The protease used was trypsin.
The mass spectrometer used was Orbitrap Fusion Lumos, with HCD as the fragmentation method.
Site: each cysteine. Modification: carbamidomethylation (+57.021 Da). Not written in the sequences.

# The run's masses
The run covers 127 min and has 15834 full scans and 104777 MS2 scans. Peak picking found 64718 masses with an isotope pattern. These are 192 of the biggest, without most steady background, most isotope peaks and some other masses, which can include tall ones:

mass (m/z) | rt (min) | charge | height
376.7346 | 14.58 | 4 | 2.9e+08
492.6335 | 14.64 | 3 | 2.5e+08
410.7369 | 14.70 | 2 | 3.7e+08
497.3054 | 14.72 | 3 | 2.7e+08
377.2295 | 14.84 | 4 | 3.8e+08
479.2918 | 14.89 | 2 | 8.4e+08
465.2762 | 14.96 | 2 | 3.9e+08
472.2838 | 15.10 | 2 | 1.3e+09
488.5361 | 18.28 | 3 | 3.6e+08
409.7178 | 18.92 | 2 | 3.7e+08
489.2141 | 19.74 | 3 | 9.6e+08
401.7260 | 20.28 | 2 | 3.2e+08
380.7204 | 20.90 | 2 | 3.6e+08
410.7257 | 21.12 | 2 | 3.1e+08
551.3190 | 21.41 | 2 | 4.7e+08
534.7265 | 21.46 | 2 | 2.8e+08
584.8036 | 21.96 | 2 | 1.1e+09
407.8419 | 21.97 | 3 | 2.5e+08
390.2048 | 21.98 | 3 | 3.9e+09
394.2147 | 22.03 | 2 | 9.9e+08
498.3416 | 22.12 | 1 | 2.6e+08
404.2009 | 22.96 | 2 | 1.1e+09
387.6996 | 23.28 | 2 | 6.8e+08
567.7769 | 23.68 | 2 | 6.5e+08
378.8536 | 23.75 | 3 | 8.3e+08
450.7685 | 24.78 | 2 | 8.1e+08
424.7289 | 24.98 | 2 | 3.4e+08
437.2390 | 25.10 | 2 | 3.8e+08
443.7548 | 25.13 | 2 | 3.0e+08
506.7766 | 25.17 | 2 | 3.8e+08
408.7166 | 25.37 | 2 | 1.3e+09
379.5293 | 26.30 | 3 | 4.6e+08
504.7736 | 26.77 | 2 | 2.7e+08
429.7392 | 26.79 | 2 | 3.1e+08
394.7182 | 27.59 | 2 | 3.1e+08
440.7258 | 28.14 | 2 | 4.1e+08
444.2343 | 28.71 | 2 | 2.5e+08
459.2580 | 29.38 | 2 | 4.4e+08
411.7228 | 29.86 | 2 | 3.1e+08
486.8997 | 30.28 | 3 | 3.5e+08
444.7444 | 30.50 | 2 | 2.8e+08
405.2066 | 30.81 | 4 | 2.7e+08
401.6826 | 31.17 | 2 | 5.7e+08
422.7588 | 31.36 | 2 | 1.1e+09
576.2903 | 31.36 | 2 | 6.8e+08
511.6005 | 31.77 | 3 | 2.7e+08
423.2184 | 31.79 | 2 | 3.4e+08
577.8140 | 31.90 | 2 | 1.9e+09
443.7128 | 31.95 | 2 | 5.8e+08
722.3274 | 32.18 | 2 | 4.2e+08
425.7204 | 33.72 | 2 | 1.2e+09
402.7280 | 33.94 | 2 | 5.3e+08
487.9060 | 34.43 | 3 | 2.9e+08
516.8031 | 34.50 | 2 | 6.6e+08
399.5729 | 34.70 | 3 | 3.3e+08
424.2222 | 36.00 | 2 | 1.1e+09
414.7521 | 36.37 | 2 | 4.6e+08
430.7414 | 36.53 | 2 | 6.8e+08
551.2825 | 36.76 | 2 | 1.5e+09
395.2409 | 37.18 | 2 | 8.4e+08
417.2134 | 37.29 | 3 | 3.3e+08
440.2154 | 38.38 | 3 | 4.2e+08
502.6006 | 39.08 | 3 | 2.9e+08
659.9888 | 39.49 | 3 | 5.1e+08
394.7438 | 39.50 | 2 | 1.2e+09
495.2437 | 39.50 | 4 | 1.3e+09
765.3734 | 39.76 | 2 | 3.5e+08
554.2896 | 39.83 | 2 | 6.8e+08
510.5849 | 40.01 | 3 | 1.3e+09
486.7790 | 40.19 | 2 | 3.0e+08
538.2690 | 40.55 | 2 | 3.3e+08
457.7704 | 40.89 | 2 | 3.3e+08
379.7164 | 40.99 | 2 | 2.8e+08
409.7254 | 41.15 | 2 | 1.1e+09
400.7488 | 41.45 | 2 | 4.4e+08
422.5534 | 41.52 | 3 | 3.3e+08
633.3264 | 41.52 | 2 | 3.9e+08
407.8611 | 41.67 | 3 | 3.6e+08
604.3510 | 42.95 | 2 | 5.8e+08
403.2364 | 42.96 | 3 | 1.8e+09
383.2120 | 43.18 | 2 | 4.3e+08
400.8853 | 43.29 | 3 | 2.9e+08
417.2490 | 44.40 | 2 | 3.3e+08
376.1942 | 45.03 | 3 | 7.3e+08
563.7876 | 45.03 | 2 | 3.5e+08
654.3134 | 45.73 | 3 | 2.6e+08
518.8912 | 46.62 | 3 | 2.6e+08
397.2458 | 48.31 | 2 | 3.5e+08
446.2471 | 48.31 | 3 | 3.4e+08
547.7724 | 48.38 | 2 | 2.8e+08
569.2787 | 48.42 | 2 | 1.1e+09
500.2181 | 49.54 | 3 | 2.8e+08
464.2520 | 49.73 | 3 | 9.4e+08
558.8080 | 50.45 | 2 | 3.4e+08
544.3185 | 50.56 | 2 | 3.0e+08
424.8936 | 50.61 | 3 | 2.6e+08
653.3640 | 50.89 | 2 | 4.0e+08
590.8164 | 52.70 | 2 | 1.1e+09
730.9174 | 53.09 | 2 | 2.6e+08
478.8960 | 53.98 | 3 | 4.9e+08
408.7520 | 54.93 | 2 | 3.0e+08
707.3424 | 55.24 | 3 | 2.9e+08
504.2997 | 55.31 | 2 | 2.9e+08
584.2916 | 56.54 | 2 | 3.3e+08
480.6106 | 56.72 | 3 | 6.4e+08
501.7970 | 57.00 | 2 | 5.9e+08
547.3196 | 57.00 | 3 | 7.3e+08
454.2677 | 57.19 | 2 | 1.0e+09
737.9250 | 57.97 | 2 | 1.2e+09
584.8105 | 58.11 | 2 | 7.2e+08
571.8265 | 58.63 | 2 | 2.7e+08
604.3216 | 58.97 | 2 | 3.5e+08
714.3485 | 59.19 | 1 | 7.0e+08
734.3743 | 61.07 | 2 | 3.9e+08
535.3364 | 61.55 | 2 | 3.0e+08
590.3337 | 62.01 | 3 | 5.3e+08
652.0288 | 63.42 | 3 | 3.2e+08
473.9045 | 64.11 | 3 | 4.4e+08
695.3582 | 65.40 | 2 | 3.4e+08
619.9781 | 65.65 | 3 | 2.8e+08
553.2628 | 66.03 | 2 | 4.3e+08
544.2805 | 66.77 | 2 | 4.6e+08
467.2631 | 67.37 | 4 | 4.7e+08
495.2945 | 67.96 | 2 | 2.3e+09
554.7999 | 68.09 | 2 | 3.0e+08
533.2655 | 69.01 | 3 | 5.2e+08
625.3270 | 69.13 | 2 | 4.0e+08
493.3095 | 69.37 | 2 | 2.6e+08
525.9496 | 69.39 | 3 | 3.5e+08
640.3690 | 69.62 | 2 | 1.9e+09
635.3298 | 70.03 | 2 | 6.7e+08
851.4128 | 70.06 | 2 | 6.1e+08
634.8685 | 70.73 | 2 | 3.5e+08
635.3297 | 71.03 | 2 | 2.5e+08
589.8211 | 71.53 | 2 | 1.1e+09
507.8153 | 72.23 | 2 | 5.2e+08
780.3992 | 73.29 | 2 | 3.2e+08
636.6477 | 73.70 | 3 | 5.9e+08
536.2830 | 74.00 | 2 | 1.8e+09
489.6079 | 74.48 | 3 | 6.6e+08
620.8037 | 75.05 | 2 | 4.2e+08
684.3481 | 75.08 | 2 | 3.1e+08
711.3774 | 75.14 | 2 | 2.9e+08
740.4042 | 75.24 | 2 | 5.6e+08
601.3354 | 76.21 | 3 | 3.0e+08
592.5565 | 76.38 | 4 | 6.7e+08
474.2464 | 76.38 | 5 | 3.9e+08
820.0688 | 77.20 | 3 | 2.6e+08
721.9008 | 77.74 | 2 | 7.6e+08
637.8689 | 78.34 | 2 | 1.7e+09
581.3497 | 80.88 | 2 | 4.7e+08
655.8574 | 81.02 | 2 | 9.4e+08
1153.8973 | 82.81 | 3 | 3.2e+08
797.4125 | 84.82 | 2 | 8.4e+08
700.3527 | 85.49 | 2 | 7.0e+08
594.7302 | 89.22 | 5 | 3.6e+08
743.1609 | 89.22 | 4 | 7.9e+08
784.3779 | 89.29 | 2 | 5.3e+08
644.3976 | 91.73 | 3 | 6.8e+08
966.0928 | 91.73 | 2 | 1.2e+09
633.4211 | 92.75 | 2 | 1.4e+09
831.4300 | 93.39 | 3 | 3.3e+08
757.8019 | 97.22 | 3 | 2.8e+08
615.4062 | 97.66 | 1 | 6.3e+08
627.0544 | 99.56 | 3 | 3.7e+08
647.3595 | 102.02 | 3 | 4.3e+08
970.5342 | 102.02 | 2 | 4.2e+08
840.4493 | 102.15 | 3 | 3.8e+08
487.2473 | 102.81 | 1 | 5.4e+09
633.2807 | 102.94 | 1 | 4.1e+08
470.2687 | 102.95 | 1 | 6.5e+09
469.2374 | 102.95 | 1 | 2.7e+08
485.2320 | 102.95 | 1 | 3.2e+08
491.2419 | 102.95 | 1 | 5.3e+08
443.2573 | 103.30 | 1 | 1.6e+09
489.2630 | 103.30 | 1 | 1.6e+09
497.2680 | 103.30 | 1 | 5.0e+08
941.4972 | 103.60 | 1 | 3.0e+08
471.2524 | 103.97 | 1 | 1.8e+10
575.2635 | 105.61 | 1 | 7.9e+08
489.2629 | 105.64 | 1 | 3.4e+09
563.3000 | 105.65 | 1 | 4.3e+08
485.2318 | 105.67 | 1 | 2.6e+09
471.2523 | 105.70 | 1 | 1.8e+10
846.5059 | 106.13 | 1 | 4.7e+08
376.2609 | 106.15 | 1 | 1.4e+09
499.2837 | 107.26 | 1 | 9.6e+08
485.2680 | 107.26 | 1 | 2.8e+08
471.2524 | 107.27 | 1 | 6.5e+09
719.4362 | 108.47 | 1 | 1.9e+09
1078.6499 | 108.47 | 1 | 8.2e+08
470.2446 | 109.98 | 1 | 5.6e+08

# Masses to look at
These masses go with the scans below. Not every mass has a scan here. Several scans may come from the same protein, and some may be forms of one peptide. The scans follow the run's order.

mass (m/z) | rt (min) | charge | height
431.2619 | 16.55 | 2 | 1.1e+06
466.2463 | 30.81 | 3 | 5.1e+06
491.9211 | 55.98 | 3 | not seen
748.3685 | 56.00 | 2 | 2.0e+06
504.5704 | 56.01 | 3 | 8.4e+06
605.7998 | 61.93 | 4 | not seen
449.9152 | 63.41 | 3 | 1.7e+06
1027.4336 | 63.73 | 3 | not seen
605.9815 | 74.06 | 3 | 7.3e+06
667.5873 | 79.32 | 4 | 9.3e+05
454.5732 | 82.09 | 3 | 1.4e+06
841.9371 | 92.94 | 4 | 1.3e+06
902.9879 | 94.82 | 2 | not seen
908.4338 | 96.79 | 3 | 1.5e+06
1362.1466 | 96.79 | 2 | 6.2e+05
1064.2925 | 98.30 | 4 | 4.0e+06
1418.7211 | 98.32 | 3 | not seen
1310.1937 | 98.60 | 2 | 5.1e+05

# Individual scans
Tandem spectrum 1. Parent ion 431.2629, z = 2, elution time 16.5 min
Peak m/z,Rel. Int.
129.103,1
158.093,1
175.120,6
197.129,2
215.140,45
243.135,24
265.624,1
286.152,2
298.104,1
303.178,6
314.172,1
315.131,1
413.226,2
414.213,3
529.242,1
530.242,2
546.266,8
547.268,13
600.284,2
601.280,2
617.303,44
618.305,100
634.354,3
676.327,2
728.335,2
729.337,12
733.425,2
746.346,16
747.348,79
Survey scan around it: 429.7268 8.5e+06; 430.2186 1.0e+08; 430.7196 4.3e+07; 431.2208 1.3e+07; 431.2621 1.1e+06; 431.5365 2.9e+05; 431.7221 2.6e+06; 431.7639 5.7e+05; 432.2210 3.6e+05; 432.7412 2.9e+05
Fragment matches:
y1 +R: 175.12
y6: 634.35
y7 +V: 733.43
y1-NH3: 158.09
Likeliest peptide: KVLTSSAR [medium]

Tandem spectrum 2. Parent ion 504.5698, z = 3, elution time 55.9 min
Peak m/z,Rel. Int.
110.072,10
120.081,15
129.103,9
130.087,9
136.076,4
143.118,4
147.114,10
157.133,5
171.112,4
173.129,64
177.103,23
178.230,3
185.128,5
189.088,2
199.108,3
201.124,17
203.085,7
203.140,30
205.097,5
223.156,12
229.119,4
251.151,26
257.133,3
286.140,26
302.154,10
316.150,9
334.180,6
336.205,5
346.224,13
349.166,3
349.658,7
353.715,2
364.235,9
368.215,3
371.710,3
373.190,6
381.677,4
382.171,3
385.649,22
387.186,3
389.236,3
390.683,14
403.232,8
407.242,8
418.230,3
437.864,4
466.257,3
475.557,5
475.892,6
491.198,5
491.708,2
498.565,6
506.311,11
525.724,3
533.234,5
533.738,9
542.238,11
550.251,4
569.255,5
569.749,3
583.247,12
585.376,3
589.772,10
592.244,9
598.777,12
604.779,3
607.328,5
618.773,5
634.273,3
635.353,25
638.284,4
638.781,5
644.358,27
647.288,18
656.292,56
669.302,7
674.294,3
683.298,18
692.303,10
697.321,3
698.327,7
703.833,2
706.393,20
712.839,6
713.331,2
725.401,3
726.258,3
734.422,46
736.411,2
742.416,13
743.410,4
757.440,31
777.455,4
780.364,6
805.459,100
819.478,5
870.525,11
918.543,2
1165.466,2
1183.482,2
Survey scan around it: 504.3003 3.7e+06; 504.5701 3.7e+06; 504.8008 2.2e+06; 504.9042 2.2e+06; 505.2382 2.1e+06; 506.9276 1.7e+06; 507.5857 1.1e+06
Fragment matches: -
Likeliest peptide: no peptide assigned

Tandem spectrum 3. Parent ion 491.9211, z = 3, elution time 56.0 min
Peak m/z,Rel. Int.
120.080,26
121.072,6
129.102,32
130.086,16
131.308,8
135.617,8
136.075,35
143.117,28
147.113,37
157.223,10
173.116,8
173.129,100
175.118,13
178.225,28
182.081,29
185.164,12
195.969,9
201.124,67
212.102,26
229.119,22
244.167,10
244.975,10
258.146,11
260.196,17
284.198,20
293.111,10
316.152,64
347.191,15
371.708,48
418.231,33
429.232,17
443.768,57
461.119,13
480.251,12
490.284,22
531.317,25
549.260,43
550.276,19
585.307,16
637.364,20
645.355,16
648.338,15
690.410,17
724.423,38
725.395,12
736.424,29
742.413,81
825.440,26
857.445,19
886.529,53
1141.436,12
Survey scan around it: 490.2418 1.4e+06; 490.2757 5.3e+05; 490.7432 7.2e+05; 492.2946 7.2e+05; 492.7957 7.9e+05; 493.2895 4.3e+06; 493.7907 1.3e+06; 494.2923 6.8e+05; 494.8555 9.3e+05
Fragment matches:
y1 +K: 147.11
y3 +AE: 347.19
y4 +A: 418.23
y5 +L: 531.32
y6 +N: 645.36
y7 +P: 742.41
y7^2: 371.71
y8 +D: 857.45
b2 +SL: 201.12
b3 +D: 316.15
b4 +L: 429.23
y1-H2O: 129.10
y1-NH3: 130.09
y2-H2O: 258.15
y7-NH3: 725.40
a2: 173.13
internal PN: 212.10
internal LD: 229.12
Likeliest peptide: SLDLSTDPNLAAEK [high]

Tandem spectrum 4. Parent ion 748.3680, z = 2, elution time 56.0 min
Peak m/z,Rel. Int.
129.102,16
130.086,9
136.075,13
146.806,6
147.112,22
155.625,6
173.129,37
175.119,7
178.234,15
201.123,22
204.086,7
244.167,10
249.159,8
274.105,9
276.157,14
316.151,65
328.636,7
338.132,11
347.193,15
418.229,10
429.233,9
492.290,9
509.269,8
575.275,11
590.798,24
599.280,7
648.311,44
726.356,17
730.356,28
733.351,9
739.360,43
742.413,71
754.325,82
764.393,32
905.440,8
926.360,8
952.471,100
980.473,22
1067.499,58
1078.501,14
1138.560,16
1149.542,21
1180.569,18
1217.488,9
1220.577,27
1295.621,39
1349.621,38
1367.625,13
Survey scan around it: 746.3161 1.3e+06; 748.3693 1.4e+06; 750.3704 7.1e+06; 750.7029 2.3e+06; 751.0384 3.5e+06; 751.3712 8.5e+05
Compared with scan 3, this peptide measures about 21.98 Da heavier. Recurring here: scan 3's b2, b3, b4, y1, y3, y4 and y7.
Fragment matches:
y1 +K: 147.11
y2 +E: 276.16
y3 +A: 347.19
y4 +A: 418.23
y7 +PNL: 742.41
y9 +TD(na): 980.47
y10 +S: 1067.50
y11 +L: 1180.57
y11^2: 590.80
y12 +D: 1295.62
y12^2: 648.31
b2 +SL: 201.12
b3 +D: 316.15
b4 +L: 429.23
b7 +STD(na): 754.33
b10 +PNL: 1078.50
b11 +A: 1149.54
b12 +A: 1220.58
b13 +E: 1349.62
y1-H2O: 129.10
y1-NH3: 130.09
a2: 173.13
parent-H2O^2: 739.36
Likeliest peptide: SLDLSTDPNLAAEK plus a sodium ion in place of a proton (+21.982 Da), site not determined [fairly high]

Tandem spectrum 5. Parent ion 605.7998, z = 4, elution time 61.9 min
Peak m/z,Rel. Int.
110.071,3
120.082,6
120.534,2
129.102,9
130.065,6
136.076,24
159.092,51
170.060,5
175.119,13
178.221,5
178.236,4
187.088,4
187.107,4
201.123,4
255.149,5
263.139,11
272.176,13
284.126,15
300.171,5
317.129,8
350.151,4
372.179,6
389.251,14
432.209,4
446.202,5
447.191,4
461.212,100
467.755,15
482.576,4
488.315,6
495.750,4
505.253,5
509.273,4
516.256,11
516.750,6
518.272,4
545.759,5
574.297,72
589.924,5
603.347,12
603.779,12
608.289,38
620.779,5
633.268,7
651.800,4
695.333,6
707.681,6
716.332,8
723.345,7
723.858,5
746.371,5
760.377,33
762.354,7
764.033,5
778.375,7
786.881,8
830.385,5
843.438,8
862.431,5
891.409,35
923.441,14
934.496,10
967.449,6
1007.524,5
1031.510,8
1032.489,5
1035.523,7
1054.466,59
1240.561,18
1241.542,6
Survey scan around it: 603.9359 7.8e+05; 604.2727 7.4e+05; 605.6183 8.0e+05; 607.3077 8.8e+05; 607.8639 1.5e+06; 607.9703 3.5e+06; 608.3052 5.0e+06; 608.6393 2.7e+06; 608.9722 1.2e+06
Fragment matches:
y1 +R: 175.12
y3 +TL: 389.25
y4 +V: 488.32
y5 +D: 603.35
y9: 1031.51
y9^2: 516.26
y19^3: 707.68
b2 +WI: 300.17
b12^2: 695.33
a2: 272.18
imm(H): 110.07
imm(W): 159.09
Likeliest peptide: WIVTAAHCLHEAPDSEDVTLR [fairly high]

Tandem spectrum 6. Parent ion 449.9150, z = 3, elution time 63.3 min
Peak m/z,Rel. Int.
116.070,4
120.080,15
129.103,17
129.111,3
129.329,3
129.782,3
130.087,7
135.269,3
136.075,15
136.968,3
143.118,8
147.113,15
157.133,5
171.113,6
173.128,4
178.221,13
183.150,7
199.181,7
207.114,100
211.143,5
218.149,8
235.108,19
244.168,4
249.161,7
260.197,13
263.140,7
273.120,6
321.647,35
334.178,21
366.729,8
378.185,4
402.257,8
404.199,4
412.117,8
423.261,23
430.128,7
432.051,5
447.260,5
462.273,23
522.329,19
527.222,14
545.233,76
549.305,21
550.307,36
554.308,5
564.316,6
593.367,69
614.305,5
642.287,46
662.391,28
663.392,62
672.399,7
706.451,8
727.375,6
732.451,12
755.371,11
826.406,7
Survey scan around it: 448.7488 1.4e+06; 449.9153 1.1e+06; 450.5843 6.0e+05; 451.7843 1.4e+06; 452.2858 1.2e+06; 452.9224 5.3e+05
Fragment matches:
y1 +K: 147.11
y2 +L: 260.20
y3 +Y: 423.26
y4 +V: 522.33
y5 +A: 593.37
y6 +L: 706.45
y7^2 +P: 402.26
b5: 545.23
b5^2: 273.12
b6 +P: 642.29
b6^2: 321.65
b7 +L: 755.37
b7^2: 378.19
b8 +A: 826.41
y1-H2O: 129.10
y1-NH3: 130.09
b5-H2O: 527.22
a7: 727.38
internal AV-CO: 143.12
internal AV: 171.11
internal PL-CO: 183.15
internal PL: 211.14
internal VY: 263.14
internal AVY: 334.18
internal LAVY: 447.26
imm(Y): 136.08
Likeliest peptide: SREGDPLAVYLK [high]

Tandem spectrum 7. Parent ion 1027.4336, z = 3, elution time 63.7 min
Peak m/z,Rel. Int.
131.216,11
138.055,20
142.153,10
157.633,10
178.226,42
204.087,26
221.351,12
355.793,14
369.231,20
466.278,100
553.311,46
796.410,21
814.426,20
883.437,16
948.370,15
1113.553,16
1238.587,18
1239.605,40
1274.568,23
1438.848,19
Fragment matches:
y3 +PPR: 369.23
y4 +P: 466.28
y5 +S: 553.31
y7 +GW: 796.41
y8 +S: 883.44
y10 +TE: 1113.55
Likeliest peptide: CYEGYSLQNDQNTMTCTESGWSPPPR with an M+2 precursor [low]

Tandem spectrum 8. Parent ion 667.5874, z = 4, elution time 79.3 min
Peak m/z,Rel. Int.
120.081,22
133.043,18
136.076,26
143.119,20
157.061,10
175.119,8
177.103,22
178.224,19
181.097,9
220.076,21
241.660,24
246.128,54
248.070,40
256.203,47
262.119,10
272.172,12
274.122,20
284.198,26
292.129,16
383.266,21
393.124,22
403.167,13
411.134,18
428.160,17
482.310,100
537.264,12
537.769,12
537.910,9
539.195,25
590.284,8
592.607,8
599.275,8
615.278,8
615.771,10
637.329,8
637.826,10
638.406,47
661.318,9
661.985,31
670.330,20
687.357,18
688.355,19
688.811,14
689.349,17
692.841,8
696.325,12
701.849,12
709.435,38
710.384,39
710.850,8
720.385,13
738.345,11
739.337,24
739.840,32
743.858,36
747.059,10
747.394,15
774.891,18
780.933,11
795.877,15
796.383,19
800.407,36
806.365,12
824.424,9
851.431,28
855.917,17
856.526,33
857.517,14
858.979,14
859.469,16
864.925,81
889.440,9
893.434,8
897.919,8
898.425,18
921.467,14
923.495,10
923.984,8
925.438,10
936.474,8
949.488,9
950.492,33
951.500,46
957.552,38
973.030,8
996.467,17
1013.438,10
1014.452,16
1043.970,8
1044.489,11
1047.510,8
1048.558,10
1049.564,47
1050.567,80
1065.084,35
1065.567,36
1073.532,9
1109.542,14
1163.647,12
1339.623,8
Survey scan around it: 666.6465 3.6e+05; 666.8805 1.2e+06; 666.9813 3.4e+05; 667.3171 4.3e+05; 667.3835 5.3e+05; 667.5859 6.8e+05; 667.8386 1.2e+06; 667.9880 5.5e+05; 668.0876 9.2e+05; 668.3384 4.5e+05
Fragment matches:
y1 +R: 175.12
y2 +P: 272.17
y4 +PI: 482.31
y4^2: 241.66
y6 +GV: 638.41
y7 +A: 709.44
y9 +TF: 957.55
y14^2: 780.93
y16^2 +GV: 858.98
y17^2 +E: 923.50
y18^2 +V: 973.03
y20^2 +PS: 1065.08
y20^3: 710.38
b2 +CS: 248.07
b3 +Y: 411.13
b4 +Q: 539.20
b14^2: 806.37
b14^3: 537.91
b19^2: 1043.97
b19^3: 696.33
b3-H2O: 393.12
a1: 133.04
a2: 220.08
imm(F): 120.08
imm(Y): 136.08
Likeliest peptide: CSYQPSVEGVHMVHVTFAGVPIPR [high]

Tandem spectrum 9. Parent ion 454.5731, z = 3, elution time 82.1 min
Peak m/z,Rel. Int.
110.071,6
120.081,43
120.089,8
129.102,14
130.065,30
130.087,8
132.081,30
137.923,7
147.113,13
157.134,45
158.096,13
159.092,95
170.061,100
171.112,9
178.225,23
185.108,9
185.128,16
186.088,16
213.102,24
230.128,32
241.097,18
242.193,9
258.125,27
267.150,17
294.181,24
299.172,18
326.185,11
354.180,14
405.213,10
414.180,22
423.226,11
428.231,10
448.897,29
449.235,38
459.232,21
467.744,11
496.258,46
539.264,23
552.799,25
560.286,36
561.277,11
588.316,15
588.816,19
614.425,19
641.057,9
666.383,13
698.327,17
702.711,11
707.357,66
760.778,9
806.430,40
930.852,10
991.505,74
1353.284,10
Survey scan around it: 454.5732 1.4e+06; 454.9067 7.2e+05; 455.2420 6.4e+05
Fragment matches:
y1 +K: 147.11
y2 +F: 294.18
y3 +E: 423.23
y4 +H: 560.29
y5 +F: 707.36
y5^2: 354.18
y6 +V: 806.43
y7^2 +Q: 467.74
y8 +G: 991.51
y8^2: 496.26
y9^2 +L: 552.80
y10^2 +A: 588.32
b2 +WA: 258.13
b4 +LG: 428.23
y1-H2O: 129.10
y1-NH3: 130.09
y3-H2O: 405.21
y7-NH3^2: 459.23
b5-NH3: 539.26
a2: 230.13
parent-NH3^3: 448.90
internal AL-CO: 157.13
internal LG: 171.11
internal AL: 185.13
internal GQ: 186.09
internal LGQ: 299.17
internal FHE: 414.18
imm(H): 110.07
imm(F): 120.08
imm(W): 159.09
parent-NH3^3 13C: 449.24
y10^2 13C: 588.82
Likeliest peptide: WALGQVFHEFK [high]

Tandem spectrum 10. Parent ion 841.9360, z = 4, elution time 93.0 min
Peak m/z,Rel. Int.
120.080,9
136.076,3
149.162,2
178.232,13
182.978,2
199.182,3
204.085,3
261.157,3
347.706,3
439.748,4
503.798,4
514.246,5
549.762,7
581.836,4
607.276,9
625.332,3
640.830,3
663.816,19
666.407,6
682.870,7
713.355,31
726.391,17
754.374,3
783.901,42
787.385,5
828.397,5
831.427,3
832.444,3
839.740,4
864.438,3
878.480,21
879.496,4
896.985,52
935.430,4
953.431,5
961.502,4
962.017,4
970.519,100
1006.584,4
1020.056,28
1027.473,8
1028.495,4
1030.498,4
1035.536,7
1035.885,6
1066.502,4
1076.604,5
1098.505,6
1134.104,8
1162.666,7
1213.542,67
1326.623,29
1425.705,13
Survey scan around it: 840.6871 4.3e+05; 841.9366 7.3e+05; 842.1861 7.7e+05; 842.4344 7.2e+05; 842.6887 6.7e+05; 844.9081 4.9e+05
Fragment matches:
y6: 666.41
y8 +PD: 878.48
y8^2: 439.75
y9 +K: 1006.58
y9^2: 503.80
y11 +GV: 1162.67
y11^2: 581.84
y13^2 +SD: 682.87
y14^2 +S: 726.39
y15^2 +D: 783.90
y17^2 +LI: 896.99
y18^2 +F: 970.52
y19^2 +V: 1020.06
y20^2 +I: 1076.60
y21^2 +D: 1134.10
y30^3: 1035.54
b6: 625.33
b7 +E: 754.37
b10 +SDA: 1027.47
b11 +A: 1098.51
b12 +D: 1213.54
b13 +I: 1326.62
b14 +V: 1425.71
y16-H2O^2: 831.43
y18-H2O^2: 961.50
y18-NH3^2: 962.02
imm(F): 120.08
imm(Y): 136.08
Likeliest peptide: YPPPAVESDAADIVFLIDSSDGVKPDGIAHIR [fairly high] / PYPPAVESDAADIVFLIDSSDGVKPDGIAHIR [very low]

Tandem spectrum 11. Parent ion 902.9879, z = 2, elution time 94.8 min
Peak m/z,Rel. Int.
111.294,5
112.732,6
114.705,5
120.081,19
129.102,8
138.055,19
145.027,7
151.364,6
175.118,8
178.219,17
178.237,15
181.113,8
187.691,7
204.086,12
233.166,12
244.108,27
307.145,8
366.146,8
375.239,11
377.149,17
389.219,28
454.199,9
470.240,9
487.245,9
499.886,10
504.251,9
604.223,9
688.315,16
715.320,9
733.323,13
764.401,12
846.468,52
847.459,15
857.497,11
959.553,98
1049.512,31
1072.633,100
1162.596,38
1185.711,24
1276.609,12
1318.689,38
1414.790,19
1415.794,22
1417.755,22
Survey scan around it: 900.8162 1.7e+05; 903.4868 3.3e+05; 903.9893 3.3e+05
Fragment matches:
y1 +R: 175.12
y3 +SI: 375.24
y7: 846.47
y8 +I: 959.55
y9 +I: 1072.63
y10 +I: 1185.71
y12 +ND: 1414.79
b2 +GW: 244.11
b6: 733.32
b6-H2O: 715.32
imm(F): 120.08
y12 13C: 1415.79
Likeliest peptide: GWFNDIIITQELSIR [high]

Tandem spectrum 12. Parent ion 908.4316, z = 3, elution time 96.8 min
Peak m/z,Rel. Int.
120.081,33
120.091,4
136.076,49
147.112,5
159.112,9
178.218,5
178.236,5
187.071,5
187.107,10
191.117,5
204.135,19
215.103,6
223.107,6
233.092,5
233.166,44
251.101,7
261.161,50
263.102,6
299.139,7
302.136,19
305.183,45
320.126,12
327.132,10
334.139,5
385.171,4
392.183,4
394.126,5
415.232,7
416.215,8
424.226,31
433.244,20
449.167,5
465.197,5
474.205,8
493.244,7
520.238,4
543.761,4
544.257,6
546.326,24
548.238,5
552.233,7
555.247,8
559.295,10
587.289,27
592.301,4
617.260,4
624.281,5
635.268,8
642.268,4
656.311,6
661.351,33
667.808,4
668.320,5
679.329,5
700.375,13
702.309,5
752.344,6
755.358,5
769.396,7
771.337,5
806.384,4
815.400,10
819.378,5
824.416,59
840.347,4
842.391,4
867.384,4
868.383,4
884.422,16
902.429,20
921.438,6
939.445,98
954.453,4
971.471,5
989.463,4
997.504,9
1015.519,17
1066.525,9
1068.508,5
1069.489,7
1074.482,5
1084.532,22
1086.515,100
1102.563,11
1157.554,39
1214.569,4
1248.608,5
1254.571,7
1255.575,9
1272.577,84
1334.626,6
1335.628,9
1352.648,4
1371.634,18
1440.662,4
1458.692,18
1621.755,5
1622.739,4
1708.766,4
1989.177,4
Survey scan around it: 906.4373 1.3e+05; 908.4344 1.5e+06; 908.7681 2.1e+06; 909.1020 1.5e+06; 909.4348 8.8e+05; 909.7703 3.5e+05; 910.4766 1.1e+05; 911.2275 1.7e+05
Fragment matches:
y1 +K: 147.11
y2 +G: 204.14
y3 +T: 305.18
y4 +Q: 433.24
y5 +L: 546.33
y6 +D: 661.35
y7 +Y: 824.42
y8 +D: 939.45
y9 +F: 1086.52
y9^2: 543.76
y10 +A: 1157.55
y11 +D: 1272.58
y12 +V: 1371.63
y13 +S: 1458.69
y14 +Y: 1621.76
y15 +S: 1708.77
b2 +IF: 261.16
b3 +Y: 424.23
b4 +Y: 587.29
b5 +I: 700.38
b6 +D: 815.40
b7 +S: 902.43
b8 +L: 1015.52
b11 +SYS: 1352.65
y2-NH3: 187.11
y4-H2O: 415.23
y4-NH3: 416.22
y8-H2O: 921.44
y9-H2O: 1068.51
y9-NH3: 1069.49
y11-H2O: 1254.57
y13-H2O: 1440.66
b7-H2O: 884.42
b8-H2O: 997.50
b9-H2O: 1084.53
b11-H2O: 1334.63
a2: 233.17
a4: 559.30
internal DA: 187.07
internal VD: 215.10
internal SY-CO: 223.11
internal SY-H2O: 233.09
internal SY: 251.10
internal FD: 263.10
internal YY-CO: 299.14
internal SVD: 302.14
internal YY: 327.13
internal DAF: 334.14
internal YID: 392.18
internal DYD: 394.13
internal DAFD: 449.17
internal YSVD: 465.20
internal FYY: 474.21
internal YYID: 555.25
imm(F): 120.08
imm(Y): 136.08
y11-H2O 13C: 1255.58
b11-H2O 13C: 1335.63
Likeliest peptide: IFYYIDSLSYSVDAFDYDLQTGK [high]

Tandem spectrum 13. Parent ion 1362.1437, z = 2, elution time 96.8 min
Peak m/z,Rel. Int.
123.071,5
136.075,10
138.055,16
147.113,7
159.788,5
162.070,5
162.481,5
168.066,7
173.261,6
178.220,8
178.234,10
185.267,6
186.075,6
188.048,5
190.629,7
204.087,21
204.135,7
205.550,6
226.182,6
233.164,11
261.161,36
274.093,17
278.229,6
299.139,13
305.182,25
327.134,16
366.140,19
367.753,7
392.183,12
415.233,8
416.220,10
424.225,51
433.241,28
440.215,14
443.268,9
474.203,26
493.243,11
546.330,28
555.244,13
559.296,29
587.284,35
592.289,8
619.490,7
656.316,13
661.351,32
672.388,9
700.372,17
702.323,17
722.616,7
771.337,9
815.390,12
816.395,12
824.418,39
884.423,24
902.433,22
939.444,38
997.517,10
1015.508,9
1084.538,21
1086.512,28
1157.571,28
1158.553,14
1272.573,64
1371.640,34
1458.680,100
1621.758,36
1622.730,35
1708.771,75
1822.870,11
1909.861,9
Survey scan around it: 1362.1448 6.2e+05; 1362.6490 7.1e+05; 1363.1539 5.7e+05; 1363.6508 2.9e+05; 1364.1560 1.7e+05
The same neutral mass as scan 12, at another charge and at about the same time. The peaks in common include that scan's y7, y8, y9, y11, y12, y13, y14 and y15.
Fragment matches:
y1 +K: 147.11
y2 +G: 204.14
y3 +T: 305.18
y4 +Q: 433.24
y5 +L: 546.33
y6 +D: 661.35
y7 +Y: 824.42
y8 +D: 939.44
y9 +F: 1086.51
y11 +DA: 1272.57
y12 +V: 1371.64
y13 +S: 1458.68
y14 +Y: 1621.76
y15 +S: 1708.77
b2 +IF: 261.16
b3 +Y: 424.23
b4 +Y: 587.28
b5 +I: 700.37
b6 +D: 815.39
b7 +S: 902.43
b8 +L: 1015.51
y4-H2O: 415.23
y4-NH3: 416.22
b7-H2O: 884.42
b8-H2O: 997.52
b9-H2O: 1084.54
a2: 233.16
a4: 559.30
internal YY-CO: 299.14
internal YY: 327.13
internal YID: 392.18
internal FYY: 474.20
internal YYID: 555.24
imm(Y): 136.08
b6 13C: 816.40
Likeliest peptide: IFYYIDSLSYSVDAFDYDLQTGK [high]

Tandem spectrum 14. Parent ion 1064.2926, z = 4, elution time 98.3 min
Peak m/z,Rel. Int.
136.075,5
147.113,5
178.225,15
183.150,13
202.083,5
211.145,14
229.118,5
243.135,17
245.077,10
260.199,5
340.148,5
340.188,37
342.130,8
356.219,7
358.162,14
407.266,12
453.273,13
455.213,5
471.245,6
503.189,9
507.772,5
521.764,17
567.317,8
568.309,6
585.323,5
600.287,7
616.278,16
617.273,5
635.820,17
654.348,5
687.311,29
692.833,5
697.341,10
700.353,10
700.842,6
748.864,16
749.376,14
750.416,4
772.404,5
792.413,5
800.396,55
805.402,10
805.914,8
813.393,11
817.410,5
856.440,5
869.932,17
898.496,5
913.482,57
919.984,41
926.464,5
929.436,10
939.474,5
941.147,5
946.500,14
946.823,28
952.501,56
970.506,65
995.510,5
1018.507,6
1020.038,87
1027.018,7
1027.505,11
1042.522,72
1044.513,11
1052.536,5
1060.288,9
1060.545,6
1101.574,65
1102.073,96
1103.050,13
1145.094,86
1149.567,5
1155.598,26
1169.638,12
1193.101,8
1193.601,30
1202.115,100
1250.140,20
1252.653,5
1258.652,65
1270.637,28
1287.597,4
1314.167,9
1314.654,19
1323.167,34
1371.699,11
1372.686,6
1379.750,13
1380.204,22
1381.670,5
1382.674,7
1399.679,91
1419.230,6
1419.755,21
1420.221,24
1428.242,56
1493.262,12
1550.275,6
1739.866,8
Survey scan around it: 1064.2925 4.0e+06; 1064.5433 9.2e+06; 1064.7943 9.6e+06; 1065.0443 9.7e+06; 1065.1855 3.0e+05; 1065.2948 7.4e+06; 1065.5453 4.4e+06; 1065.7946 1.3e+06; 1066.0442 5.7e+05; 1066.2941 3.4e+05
Fragment matches:
y1 +K: 147.11
y2 +L: 260.20
y3 +F: 407.27
y7: 898.50
y9 +RD: 1169.64
y9^2: 585.32
y15^2: 919.98
y16^2 +T: 970.51
y17^2 +V: 1020.04
y18^2 +Y: 1101.57
y19^2 +S: 1145.09
y20^2 +N: 1202.12
y21^2 +L: 1258.65
y22^2 +E: 1323.17
y24^2 +PL: 1428.24
y24^3: 952.50
y25^3 +E: 995.51
y26^2 +D: 1550.28
b4: 503.19
b5 +I: 616.28
b6 +A: 687.31
b7 +L: 800.40
b8 +L: 913.48
b9 +E: 1042.52
b9^2: 521.76
b10 +L: 1155.60
b11 +D: 1270.64
b11^2: 635.82
b12 +E: 1399.68
b12^2: 700.35
b13^2 +P: 748.86
b14^2 +L: 805.40
b15^2 +E: 869.93
b16^2 +L: 926.46
b18^2 +NS: 1027.02
y13-H2O^2: 805.91
y20-H2O^2: 1193.10
y20-NH3^2: 1193.60
y21-NH3^2: 1250.14
y22-H2O^2: 1314.17
y22-NH3^2: 1314.65
y24-H2O^2: 1419.23
b12-H2O: 1381.67
b18-NH3^2: 1018.51
b20-NH3^2: 1149.57
a7: 772.40
internal PL-CO: 183.15
internal NS: 202.08
internal PL: 211.15
internal DI: 229.12
internal LE: 243.14
internal DE: 245.08
internal ELD-H2O: 340.15
internal EPL: 340.19
internal DEP: 342.13
internal LLE: 356.22
internal ELD: 358.16
internal PLEL: 453.27
internal LDEP: 455.21
internal LELD: 471.25
internal PLELN: 567.32
internal PLELNS: 654.35
imm(Y): 136.08
y18^2 13C: 1102.07
b12-H2O 13C: 1382.67
Likeliest peptide: YSHDIALLELDEPLELNSYVTPICIADRDYTNIFLK [high]

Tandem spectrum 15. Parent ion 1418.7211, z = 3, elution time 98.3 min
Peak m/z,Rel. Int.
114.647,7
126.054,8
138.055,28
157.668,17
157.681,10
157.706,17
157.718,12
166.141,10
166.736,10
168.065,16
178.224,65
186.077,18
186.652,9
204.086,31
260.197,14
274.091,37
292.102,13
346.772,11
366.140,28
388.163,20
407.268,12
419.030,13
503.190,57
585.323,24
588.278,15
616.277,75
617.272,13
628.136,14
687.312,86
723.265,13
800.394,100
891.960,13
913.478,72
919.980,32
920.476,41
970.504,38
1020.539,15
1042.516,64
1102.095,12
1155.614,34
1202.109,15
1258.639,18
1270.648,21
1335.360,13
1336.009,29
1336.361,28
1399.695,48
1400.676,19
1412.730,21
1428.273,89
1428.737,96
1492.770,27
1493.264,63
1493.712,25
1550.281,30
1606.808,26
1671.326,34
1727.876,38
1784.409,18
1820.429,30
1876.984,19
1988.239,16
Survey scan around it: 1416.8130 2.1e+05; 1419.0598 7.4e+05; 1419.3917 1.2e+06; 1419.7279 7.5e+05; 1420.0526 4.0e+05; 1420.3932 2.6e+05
The same neutral mass as scan 14, in a different charge state and at about the same time. Recurring here: that scan's y2, y3, y9^2, y15^2, y16^2, y20^2, y21^2 and y26^2.
Fragment matches:
y2 +LK: 260.20
y3 +F: 407.27
y9^2: 585.32
y15^2: 919.98
y16^2 +T: 970.50
y20^2: 1202.11
y21^2 +L: 1258.64
y25^2: 1492.77
y26^2 +D: 1550.28
y27^2 +L: 1606.81
y28^2 +E: 1671.33
y29^2 +L: 1727.88
y30^2 +L: 1784.41
y34^3: 1335.36
b3 +YSH: 388.16
b4 +D: 503.19
b5 +I: 616.28
b6 +A: 687.31
b7 +L: 800.39
b8 +L: 913.48
b9 +E: 1042.52
b10 +L: 1155.61
b11 +D: 1270.65
b12 +E: 1399.70
a5: 588.28
parent-H2O^3: 1412.73
y15^2 13C: 920.48
y25^2 13C: 1493.26
Likeliest peptide: YSHDIALLELDEPLELNSYVTPICIADRDYTNIFLK [fairly high]

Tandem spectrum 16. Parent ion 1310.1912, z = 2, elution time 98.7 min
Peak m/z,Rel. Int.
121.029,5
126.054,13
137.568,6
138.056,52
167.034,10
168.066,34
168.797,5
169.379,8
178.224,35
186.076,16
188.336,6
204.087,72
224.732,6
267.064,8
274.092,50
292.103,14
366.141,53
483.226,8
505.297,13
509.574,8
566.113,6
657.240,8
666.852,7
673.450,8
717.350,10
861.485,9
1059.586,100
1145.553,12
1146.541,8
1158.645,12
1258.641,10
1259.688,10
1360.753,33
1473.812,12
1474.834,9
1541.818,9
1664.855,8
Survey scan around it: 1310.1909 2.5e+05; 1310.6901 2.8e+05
Fragment matches:
y5: 505.30
y8 +GLW: 861.49
y10 +PT: 1059.59
y11 +V: 1158.65
y12 +T: 1259.69
y13 +T: 1360.75
y14 +L: 1473.81
b6: 717.35
b10: 1145.55
b11 +L: 1258.64
b14-H2O: 1541.82
Likeliest peptide: LDM(ox)LDLSNNLLTTVPTGLWTSLGK with an M+1 precursor [medium] / LDM(ox)LDLSN(deam)NLLTTVPTGLWTSLGK [very low]

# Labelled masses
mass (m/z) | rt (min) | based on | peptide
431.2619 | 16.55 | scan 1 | KVLTSSAR (uncertain)
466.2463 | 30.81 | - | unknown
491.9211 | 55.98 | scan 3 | SLDLSTDPNLAAEK
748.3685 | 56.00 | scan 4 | SLDLSTDPNLAAEK + a sodium ion in place of a proton (+21.982 Da) (site open)
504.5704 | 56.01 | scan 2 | unknown
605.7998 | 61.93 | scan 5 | WIVTAAHCLHEAPDSEDVTLR
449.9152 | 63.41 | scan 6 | SREGDPLAVYLK
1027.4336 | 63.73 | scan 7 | CYEGYSLQNDQNTMTCTESGWSPPPR with an M+2 precursor (uncertain)
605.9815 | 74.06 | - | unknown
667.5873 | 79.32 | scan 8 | CSYQPSVEGVHMVHVTFAGVPIPR
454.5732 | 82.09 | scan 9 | WALGQVFHEFK
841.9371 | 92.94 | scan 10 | YPPPAVESDAADIVFLIDSSDGVKPDGIAHIR
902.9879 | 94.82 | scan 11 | GWFNDIIITQELSIR
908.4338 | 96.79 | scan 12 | IFYYIDSLSYSVDAFDYDLQTGK
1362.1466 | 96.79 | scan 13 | IFYYIDSLSYSVDAFDYDLQTGK
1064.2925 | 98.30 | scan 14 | YSHDIALLELDEPLELNSYVTPICIADRDYTNIFLK
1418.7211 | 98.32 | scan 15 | YSHDIALLELDEPLELNSYVTPICIADRDYTNIFLK
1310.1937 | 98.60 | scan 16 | LDM(ox)LDLSNNLLTTVPTGLWTSLGK with an M+1 precursor (uncertain)